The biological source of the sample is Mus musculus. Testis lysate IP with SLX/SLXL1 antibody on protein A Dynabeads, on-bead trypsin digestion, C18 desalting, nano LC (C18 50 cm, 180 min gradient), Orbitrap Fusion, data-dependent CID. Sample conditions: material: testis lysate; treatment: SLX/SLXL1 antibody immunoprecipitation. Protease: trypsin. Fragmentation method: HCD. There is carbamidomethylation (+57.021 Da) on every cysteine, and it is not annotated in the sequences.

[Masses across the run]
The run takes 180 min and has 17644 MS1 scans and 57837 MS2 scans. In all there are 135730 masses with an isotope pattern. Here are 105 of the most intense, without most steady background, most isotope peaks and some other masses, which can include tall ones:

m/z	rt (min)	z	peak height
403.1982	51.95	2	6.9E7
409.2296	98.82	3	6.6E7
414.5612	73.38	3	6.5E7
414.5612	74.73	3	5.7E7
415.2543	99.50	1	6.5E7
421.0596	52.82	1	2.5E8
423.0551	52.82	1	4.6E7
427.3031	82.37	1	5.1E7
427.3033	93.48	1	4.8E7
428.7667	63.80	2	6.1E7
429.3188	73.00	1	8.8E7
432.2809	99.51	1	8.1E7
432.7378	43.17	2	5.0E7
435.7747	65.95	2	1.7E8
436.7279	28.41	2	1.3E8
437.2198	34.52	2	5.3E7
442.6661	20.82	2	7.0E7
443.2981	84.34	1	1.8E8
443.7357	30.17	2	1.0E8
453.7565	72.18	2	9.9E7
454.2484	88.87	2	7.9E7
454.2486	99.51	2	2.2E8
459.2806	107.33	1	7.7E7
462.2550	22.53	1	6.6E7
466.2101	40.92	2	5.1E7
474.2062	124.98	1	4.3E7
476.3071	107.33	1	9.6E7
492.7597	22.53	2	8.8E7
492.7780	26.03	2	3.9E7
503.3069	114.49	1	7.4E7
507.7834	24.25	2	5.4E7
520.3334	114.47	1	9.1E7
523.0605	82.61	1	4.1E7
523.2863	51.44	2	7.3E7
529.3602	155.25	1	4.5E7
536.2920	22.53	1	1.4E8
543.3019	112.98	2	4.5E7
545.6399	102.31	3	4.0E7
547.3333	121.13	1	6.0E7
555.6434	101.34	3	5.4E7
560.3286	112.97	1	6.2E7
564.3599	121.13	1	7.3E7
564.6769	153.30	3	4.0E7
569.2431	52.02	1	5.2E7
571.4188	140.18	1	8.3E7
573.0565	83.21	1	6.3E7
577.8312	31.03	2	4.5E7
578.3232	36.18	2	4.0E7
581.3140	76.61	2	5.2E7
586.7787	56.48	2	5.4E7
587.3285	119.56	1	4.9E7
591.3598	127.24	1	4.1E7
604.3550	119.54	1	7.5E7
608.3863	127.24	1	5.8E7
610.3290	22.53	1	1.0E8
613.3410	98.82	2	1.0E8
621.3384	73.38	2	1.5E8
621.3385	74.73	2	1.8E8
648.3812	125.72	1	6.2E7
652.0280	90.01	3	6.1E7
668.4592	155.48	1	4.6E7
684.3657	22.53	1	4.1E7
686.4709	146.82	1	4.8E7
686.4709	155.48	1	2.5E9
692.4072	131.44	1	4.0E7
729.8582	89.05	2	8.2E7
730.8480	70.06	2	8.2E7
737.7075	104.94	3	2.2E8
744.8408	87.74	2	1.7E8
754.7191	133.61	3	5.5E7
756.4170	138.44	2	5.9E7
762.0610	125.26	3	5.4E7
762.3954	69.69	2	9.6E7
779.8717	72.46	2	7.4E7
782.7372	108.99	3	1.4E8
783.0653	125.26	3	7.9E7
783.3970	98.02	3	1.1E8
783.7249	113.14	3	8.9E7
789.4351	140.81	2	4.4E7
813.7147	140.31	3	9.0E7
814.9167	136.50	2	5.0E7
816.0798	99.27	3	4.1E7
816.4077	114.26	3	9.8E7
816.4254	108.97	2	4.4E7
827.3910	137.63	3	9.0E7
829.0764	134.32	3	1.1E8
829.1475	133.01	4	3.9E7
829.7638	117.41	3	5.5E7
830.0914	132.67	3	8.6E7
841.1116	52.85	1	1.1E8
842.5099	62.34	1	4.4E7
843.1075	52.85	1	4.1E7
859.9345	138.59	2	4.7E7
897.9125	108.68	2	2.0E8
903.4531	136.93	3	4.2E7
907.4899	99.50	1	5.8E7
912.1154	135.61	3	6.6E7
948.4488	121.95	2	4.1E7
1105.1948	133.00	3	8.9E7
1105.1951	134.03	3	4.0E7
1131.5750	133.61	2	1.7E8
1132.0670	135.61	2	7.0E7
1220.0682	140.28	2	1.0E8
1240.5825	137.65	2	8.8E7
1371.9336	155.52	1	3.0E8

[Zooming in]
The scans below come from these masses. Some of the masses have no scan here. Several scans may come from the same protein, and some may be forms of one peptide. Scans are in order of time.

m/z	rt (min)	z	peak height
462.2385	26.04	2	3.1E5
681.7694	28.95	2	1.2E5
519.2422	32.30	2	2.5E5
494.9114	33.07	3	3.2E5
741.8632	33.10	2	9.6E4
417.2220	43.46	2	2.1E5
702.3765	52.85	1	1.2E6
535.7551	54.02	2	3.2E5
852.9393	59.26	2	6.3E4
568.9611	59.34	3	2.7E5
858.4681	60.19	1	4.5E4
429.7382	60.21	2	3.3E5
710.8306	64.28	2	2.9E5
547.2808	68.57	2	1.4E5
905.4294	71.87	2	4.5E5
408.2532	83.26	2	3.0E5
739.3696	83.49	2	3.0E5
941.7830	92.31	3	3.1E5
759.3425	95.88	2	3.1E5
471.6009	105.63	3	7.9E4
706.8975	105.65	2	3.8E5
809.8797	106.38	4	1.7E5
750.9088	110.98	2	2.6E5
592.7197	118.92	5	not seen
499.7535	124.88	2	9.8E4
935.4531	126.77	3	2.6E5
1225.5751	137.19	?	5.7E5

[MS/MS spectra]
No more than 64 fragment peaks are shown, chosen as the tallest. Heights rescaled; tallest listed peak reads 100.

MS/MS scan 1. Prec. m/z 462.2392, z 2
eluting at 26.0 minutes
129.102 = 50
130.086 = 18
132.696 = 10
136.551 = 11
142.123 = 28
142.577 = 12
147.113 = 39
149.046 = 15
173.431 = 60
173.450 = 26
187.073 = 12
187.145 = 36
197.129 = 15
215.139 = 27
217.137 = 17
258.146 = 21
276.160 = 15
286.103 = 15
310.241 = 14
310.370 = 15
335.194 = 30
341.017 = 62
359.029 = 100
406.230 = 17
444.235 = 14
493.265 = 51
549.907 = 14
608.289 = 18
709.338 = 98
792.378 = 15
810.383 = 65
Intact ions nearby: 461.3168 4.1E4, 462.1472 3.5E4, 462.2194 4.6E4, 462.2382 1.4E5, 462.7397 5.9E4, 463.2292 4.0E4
Proposed peptide: ITTDSASTK
Certainty: almost certain
Protein: Pleckstrin homology domain containing, family A member 5 (Plekha5, E9Q6H8)
Ion assignments: y(1) 147.113 | y(3) 335.194 | y(4) 406.230 | y(5) 493.265 | y(6) 608.289 | y(7) 709.338 | y(8) 810.383 | b(2) 215.139 | y(1)-H2O 129.102 | y(1)-NH3 130.086 | y(8)-H2O 792.378 | b(2)-H2O 197.129 | a(2) 187.145

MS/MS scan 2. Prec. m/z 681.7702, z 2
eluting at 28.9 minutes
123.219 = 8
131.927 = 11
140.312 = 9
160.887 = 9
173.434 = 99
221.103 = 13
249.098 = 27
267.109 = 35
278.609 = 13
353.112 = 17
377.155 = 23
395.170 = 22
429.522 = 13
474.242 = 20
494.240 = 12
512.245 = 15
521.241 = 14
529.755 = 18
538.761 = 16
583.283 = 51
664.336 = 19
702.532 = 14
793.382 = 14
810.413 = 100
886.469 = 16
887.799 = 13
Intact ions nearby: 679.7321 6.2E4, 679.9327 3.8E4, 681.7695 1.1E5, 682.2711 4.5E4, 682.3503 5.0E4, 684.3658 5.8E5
Proposed peptide: none found

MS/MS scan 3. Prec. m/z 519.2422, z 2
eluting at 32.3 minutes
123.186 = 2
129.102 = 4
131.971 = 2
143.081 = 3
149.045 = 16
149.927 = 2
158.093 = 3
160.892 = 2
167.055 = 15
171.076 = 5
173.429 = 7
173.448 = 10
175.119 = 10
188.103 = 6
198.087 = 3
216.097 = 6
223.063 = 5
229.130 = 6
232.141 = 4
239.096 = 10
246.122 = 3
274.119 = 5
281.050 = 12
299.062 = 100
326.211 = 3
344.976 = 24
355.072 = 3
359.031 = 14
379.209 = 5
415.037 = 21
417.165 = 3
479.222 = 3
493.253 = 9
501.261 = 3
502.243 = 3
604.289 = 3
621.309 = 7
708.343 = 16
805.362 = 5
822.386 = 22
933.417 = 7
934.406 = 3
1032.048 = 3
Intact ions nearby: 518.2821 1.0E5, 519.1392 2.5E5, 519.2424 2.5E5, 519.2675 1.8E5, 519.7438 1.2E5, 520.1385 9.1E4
Proposed peptide: NTNSQNFGR
Certainty: almost certain
Protein: Testis expressed gene 21 (Tex21, Q9R0U9)
Ion assignments: y(1) 175.119 | y(2) 232.141 | y(3) 379.209 | y(4) 493.253 | y(5) 621.309 | y(6) 708.343 | y(7) 822.386 | b(2) 216.097 | y(1)-NH3 158.093 | y(5)-NH3 604.289 | y(7)-NH3 805.362 | b(2)-H2O 198.087 | a(2) 188.103

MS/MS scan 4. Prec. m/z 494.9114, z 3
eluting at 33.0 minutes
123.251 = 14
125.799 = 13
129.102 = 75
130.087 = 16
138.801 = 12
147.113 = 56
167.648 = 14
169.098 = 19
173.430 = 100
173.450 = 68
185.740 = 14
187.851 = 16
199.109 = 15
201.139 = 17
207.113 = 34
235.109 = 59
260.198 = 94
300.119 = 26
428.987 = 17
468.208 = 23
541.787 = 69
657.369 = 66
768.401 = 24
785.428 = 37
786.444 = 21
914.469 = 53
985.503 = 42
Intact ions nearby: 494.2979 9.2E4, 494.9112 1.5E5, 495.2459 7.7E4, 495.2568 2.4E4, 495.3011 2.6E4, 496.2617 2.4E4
Proposed peptide: TPSDPAEQGARPEK
Certainty: almost certain
Protein: Testis expressed gene 21 (Tex21, Q9R0U9)
Ion assignments: y(1) 147.113 | y(6) 657.369 | y(7) 785.428 | y(8) 914.469 | y(9) 985.503 | y(10) 2+ 541.787 | b(2) 199.109 | y(1)-H2O 129.102 | y(1)-NH3 130.087 | y(7)-NH3 768.401 | int(PSD) 300.119 | int(PSDPA) 468.208

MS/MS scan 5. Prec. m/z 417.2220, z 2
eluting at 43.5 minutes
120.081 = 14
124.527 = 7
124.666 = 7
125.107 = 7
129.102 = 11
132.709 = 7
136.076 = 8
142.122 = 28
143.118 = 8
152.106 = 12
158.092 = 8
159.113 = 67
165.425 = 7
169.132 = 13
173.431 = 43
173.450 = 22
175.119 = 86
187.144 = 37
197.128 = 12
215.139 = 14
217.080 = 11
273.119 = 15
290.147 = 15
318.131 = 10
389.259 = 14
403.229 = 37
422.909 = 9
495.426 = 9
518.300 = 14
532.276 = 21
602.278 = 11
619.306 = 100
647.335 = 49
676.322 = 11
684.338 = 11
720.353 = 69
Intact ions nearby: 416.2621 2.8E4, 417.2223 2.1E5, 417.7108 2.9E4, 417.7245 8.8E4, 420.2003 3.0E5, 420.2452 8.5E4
Proposed peptide: LTSELDR
Certainty: almost certain
Protein: Testis expressed gene 21 (Tex21, Q9R0U9)
Ion assignments: y(1) 175.119 | y(2) 290.147 | y(3) 403.229 | y(4) 532.276 | y(5) 619.306 | y(6) 720.353 | b(2) 215.139 | y(1)-NH3 158.092 | y(2)-NH3 273.119 | y(5)-NH3 602.278 | b(2)-H2O 197.128 | a(2) 187.144 | int(SE) 217.080 | int(TSE) 318.131

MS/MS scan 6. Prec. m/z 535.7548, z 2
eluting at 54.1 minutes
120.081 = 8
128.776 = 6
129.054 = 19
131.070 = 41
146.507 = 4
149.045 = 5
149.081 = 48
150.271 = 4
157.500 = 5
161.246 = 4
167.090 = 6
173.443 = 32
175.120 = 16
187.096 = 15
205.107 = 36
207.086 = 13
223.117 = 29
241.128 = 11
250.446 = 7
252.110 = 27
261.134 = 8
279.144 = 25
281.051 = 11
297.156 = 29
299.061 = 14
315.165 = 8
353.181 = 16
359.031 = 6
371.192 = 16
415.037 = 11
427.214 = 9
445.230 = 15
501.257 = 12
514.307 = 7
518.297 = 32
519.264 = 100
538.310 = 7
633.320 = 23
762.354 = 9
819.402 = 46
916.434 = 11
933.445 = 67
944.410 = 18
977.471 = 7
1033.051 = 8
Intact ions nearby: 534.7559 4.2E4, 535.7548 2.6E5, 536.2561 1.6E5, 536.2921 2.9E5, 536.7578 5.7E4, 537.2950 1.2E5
Proposed peptide: HNWDLTER
Certainty: almost certain
Protein: Testis expressed gene 21 (Tex21, Q9R0U9)
Ion assignments: y(1) 175.120 | y(4) 518.297 | y(5) 633.320 | y(6) 819.402 | y(7) 933.445 | b(2) 252.110

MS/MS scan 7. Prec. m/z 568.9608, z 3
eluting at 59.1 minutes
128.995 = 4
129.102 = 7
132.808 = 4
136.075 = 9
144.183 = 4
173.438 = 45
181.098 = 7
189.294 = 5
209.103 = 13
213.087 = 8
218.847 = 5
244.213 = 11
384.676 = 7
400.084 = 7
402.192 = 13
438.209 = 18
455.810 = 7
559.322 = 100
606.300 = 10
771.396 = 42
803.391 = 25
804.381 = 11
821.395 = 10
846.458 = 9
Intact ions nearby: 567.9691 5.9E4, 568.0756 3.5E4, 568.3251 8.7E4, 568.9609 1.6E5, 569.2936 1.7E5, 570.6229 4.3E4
Proposed peptide: AHQTPAQSLPDPSTVR
Certainty: highly likely
Protein: Testis expressed gene 21 (Tex21, Q9R0U9)
Ion assignments: y(5) 559.322 | y(7) 771.396 | b(2) 209.103 | b(4) 438.209 | b(6) 606.300 | b(8) 821.395 | b(8)-H2O 803.391 | b(8)-H2O 2+ 402.192 | int(PD) 213.087

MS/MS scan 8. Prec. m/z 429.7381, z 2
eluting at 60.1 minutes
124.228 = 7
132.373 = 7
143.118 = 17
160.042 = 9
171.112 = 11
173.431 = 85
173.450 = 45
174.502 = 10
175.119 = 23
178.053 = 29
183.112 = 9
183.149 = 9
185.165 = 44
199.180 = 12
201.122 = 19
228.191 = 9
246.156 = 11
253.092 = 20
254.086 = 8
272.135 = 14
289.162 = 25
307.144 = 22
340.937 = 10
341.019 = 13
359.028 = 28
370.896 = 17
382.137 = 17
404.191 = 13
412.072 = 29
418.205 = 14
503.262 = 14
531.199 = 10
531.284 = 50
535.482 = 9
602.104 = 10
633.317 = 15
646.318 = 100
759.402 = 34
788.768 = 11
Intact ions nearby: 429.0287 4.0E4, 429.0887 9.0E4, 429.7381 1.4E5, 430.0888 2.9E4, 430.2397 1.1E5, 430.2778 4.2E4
Proposed peptide: VLDLENR
Certainty: almost certain
Protein: Testis expressed gene 21 (Tex21, Q9R0U9) (or a close relative)
Ion assignments: y(1) 175.119 | y(2) 289.162 | y(3) 418.205 | y(4) 531.284 | y(5) 646.318 | y(6) 759.402 | y(2)-NH3 272.135 | a(2) 185.165

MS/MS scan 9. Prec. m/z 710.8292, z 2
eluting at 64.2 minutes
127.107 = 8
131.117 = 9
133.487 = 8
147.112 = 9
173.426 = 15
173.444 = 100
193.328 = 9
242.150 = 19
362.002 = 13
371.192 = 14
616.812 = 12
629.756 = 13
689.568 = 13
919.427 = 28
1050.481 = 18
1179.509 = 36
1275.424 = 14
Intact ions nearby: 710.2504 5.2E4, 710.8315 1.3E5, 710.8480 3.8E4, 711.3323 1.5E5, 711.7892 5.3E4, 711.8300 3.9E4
Proposed peptide: IQEMGANEQSWK
Certainty: highly likely
Protein: Testis expressed gene 21 (Tex21, Q9R0U9)
Ion assignments: y(1) 147.112 | y(8) 919.427 | y(10) 1179.509 | b(2) 242.150 | b(3) 371.192

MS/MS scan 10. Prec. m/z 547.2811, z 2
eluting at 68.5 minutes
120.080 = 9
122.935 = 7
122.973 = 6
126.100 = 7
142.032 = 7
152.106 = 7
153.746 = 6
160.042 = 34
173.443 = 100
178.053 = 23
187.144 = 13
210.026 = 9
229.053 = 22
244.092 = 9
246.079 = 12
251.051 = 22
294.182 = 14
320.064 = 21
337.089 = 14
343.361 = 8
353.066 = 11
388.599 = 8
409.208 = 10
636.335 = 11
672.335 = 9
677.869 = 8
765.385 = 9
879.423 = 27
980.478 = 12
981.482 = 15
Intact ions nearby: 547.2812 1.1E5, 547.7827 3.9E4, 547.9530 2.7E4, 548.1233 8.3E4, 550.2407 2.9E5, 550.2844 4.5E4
Proposed peptide: LTNENLDFK
Certainty: almost certain
Protein: Unconventional myosin-Vb (Myo5b, P21271)
Ion assignments: y(2) 294.182 | y(3) 409.208 | y(5) 636.335 | y(6) 765.385 | y(7) 879.423 | y(8) 980.478 | a(2) 187.144 | immonium F 120.080 | y(8) 13C 981.482

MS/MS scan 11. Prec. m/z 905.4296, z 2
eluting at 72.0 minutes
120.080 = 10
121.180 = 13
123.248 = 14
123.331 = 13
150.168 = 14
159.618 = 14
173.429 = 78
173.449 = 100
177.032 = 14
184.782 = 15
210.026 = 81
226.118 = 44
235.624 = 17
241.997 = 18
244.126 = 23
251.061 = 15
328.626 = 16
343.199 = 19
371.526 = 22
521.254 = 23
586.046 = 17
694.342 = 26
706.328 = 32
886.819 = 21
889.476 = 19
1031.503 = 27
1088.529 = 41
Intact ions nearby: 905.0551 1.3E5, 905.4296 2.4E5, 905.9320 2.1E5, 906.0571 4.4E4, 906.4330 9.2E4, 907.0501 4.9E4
Proposed peptide: GSVVYSEGPIDGQTTGDK
Certainty: highly likely
Protein: Testis expressed gene 21 (Tex21, Q9R0U9)
Ion assignments: y(5) 521.254 | y(7) 706.328 | y(10) 1031.503 | y(11) 1088.529 | b(3) 244.126 | b(4) 343.199 | b(3)-H2O 226.118

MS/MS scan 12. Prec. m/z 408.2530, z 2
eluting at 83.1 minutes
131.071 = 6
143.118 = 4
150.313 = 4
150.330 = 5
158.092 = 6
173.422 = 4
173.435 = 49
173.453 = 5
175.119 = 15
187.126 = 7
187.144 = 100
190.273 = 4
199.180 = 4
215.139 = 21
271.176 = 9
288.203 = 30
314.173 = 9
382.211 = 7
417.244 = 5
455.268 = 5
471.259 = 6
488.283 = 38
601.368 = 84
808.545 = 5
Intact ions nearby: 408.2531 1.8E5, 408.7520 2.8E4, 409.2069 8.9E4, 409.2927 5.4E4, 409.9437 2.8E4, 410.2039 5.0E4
Proposed peptide: TLLAELR
Certainty: almost certain
Protein: Testis expressed gene 21 (Tex21, Q9R0U9) (or a close relative)
Ion assignments: y(1) 175.119 | y(2) 288.203 | y(3) 417.244 | y(4) 488.283 | y(5) 601.368 | b(2) 215.139 | y(1)-NH3 158.092 | y(2)-NH3 271.176 | y(4)-NH3 471.259 | a(2) 187.144 | int(LAE) 314.173

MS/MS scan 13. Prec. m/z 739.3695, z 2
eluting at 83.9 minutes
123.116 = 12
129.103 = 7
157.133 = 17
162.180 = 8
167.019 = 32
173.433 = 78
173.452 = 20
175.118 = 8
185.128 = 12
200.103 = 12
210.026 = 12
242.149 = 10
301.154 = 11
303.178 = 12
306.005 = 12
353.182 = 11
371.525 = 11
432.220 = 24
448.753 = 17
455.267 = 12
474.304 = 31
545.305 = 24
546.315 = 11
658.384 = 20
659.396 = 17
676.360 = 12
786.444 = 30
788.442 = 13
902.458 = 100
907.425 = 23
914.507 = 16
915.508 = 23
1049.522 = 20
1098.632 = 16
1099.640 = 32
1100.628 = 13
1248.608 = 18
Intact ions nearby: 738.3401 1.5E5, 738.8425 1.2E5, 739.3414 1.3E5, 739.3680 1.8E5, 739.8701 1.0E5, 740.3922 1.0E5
Proposed peptide: no confident match

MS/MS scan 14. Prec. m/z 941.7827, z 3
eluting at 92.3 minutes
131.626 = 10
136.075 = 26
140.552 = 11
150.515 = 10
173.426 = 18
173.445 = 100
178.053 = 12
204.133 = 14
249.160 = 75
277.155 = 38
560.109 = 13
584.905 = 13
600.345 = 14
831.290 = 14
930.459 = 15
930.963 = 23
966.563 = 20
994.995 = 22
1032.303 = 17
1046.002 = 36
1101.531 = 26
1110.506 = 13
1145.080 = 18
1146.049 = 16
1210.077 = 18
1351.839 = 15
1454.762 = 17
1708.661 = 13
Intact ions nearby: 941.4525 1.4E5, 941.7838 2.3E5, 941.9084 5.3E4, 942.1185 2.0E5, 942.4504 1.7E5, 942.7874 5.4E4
Proposed peptide: LYEEAQTEENYTEQERPLGPLEGK
Certainty: highly likely
Protein: Testis expressed gene 21 (Tex21, Q9R0U9)
Ion assignments: y(2) 204.133 | y(6) 600.345 | y(9) 966.563 | y(16) 2+ 930.459 | y(17) 2+ 994.995 | b(2) 277.155 | a(2) 249.160 | immonium Y 136.075 | y(16) 2+ 13C 930.963

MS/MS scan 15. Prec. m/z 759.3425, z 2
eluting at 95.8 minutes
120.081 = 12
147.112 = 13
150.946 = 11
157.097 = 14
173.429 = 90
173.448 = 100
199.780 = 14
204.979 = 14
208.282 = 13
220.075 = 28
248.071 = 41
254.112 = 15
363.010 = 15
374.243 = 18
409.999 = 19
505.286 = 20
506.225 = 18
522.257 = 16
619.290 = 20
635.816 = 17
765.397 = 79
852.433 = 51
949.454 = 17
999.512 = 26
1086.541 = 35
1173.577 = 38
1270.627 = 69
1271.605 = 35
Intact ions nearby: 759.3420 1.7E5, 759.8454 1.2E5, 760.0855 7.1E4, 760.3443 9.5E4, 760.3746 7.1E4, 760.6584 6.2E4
Proposed peptide: SCPSSFSPYMNLK
Certainty: almost certain
Protein: Testis expressed gene 21 (Tex21, Q9R0U9)
Ion assignments: y(1) 147.112 | y(3) 374.243 | y(4) 505.286 | y(6) 765.397 | y(7) 852.433 | y(8) 999.512 | y(9) 1086.541 | y(10) 1173.577 | y(11) 1270.627 | y(11) 2+ 635.816 | b(2) 248.071 | a(2) 220.075 | int(PSSFS) 506.225 | immonium F 120.081

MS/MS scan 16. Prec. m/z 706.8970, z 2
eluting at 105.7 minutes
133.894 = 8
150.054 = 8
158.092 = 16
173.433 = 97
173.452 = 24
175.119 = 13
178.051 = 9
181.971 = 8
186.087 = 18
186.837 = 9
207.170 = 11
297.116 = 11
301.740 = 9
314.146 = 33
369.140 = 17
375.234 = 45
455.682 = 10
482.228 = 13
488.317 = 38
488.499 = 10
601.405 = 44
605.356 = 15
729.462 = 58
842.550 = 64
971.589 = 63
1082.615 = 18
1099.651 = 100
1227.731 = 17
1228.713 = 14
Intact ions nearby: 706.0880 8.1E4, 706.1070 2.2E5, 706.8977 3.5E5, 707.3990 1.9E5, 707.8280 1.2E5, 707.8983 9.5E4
Proposed peptide: NAQQELQIISLR
Certainty: almost certain
Protein: Testis expressed gene 21 (Tex21, Q9R0U9)
Ion assignments: y(1) 175.119 | y(3) 375.234 | y(4) 488.317 | y(5) 601.405 | y(6) 729.462 | y(7) 842.550 | y(8) 971.589 | y(9) 1099.651 | b(2) 186.087 | b(3) 314.146 | y(9)-NH3 1082.615 | y(10)-H2O 2+ 605.356 | b(3)-NH3 297.116 | a(2) 158.092

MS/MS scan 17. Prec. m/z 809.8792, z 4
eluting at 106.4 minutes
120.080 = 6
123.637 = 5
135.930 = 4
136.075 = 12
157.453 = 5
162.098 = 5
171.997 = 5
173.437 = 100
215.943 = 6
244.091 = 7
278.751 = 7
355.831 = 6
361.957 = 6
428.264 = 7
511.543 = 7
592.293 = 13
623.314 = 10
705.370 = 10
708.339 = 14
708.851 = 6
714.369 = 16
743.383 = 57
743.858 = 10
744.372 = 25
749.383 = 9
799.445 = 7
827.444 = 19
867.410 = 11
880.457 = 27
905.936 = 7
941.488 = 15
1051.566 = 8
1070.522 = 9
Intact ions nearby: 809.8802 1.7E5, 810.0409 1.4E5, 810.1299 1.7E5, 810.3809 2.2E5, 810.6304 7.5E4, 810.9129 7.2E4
Proposed peptide: ERPISMINEASNYNMASDYAVHPMSPVGR
Certainty: highly likely
Protein: Pleckstrin homology domain containing, family A member 5 (Plekha5, E9Q6H8)
Ion assignments: y(4) 428.264 | y(7) 743.383 | y(8) 880.457 | y(13) 2+ 708.339 | y(14) 2+ 743.858 | b(6) 714.369 | b(7) 827.444 | b(8) 941.488 | b(9) 1070.522 | a(7) 799.445 | int(NE) 244.091 | immonium Y 136.075

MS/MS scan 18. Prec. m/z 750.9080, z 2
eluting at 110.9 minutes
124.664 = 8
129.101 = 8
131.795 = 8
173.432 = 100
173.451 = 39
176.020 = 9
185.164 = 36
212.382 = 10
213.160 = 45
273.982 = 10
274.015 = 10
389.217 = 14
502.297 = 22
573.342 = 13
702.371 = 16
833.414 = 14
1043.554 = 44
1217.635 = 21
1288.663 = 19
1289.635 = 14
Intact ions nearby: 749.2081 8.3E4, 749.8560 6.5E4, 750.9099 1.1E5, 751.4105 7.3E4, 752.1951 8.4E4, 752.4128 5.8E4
Proposed peptide: VLASSPIMEAIGNAK
Certainty: almost certain
Protein: Unconventional myosin-Vb (Myo5b, P21271)
Ion assignments: y(4) 389.217 | y(5) 502.297 | y(6) 573.342 | y(7) 702.371 | y(8) 833.414 | y(10) 1043.554 | y(12) 1217.635 | y(13) 1288.663 | b(2) 213.160 | y(1)-H2O 129.101 | a(2) 185.164

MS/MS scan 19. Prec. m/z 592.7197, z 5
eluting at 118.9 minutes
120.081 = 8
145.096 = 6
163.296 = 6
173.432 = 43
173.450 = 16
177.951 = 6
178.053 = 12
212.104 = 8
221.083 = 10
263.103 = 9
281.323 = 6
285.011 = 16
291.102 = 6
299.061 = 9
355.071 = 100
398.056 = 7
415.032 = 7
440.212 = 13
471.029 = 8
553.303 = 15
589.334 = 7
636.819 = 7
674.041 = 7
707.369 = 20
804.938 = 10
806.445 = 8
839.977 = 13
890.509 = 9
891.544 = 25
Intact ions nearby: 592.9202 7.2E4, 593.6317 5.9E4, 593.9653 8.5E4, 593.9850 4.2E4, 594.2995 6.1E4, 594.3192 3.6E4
Proposed peptide: NPDILVGENDLTALSHLHEPAVLHNLK
Certainty: about even
Protein: Unconventional myosin-Vb (Myo5b, P21271), if the peptide is right
Ion assignments: y(8) 891.544 | y(15) 2+ 839.977 | y(16) 2+ 890.509 | b(2) 212.104 | b(4) 440.212 | b(5) 553.303

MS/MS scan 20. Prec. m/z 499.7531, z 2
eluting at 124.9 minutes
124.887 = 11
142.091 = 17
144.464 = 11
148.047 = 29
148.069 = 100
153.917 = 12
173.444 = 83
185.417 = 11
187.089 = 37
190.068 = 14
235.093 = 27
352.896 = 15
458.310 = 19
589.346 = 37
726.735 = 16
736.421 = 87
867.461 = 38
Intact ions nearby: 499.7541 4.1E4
Proposed peptide: MMFMGLIR
Certainty: almost certain
Protein: Peroxiredoxin-like 2A (Prxl2a, Q9CYH2)
Ion assignments: y(4) 458.310 | y(5) 589.346 | y(6) 736.421 | y(7) 867.461 | a(2) 235.093

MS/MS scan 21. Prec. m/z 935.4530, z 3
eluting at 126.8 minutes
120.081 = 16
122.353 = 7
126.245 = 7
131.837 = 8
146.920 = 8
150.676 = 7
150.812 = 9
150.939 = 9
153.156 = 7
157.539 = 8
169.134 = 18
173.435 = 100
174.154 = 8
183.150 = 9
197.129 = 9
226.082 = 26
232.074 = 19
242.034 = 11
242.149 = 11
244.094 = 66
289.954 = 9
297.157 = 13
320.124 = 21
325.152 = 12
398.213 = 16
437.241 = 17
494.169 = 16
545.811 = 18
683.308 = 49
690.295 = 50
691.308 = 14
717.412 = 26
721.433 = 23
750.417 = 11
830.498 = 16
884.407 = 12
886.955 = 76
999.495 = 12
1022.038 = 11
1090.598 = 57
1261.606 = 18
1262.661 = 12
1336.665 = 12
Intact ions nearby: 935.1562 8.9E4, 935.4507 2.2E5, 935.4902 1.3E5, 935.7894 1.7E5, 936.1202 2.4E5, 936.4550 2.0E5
Proposed peptide: ENVPVACFDPPLEMDPTGNPIIHNK
Certainty: highly likely
Protein: Testis expressed gene 21 (Tex21, Q9R0U9)
Ion assignments: y(3) 398.213 | y(6) 721.433 | y(10) 1090.598 | y(12) 1336.665 | y(16) 2+ 886.955 | b(2) 244.094 | b(2)-H2O 226.082 | b(3)-H2O 325.152 | int(PPLE) 437.241 | int(ACFD) 494.169 | int(PPLEMD) 683.308 | immonium F 120.081

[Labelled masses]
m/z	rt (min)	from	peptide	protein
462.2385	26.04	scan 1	ITTDSASTK	Plekha5
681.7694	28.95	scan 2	unknown	-
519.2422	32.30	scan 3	NTNSQNFGR	Tex21
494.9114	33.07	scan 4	TPSDPAEQGARPEK	Tex21
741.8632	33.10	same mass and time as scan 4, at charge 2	TPSDPAEQGARPEK	Tex21
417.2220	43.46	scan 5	LTSELDR	Tex21
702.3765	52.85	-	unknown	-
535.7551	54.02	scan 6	HNWDLTER	Tex21
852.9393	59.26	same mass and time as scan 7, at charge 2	AHQTPAQSLPDPSTVR	Tex21
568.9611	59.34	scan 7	AHQTPAQSLPDPSTVR	Tex21
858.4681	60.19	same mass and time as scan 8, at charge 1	VLDLENR	Tex21 (or a close relative)
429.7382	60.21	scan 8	VLDLENR	Tex21 (or a close relative)
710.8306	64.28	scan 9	IQEMGANEQSWK	Tex21
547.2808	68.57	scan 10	LTNENLDFK	Myo5b
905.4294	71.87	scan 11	GSVVYSEGPIDGQTTGDK	Tex21
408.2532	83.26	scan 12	TLLAELR	Tex21 (or a close relative)
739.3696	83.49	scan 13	unknown	-
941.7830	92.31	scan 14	LYEEAQTEENYTEQERPLGPLEGK	Tex21
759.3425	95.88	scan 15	SCPSSFSPYMNLK	Tex21
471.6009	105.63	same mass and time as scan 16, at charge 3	NAQQELQIISLR	Tex21
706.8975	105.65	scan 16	NAQQELQIISLR	Tex21
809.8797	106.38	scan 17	ERPISMINEASNYNMASDYAVHPMSPVGR	Plekha5
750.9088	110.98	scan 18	VLASSPIMEAIGNAK	Myo5b
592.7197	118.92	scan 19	NPDILVGENDLTALSHLHEPAVLHNLK (uncertain)	Myo5b, if the peptide is right
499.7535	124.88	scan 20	MMFMGLIR	Prxl2a
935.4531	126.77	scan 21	ENVPVACFDPPLEMDPTGNPIIHNK	Tex21
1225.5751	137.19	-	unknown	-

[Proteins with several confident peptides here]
- Scans 1 and 17: 2 peptides of Pleckstrin homology domain containing, family A member 5 (Plekha5, E9Q6H8). These scans cover residues 117-145 and 287-295 of its 1269 residues.
- Scans 3, 4, 5, 6, 7, 8, 9, 11, 12, 14, 15, 16 and 21: 13 peptides of Testis expressed gene 21 (Tex21, Q9R0U9). These scans cover residues 42-66, 85-91, 118-129, 150-173, 194-206, 229-246, 257-263, 308-319, 342-365, 480-493 and 496-511 of its 575 residues. 2 of the peptides could also come from a close relative.
- Scans 10 and 18: 2 peptides of Unconventional myosin-Vb (Myo5b, P21271). These scans cover residues 196-210 and 1372-1380 of its 1818 residues. Scan 19 may belong here too.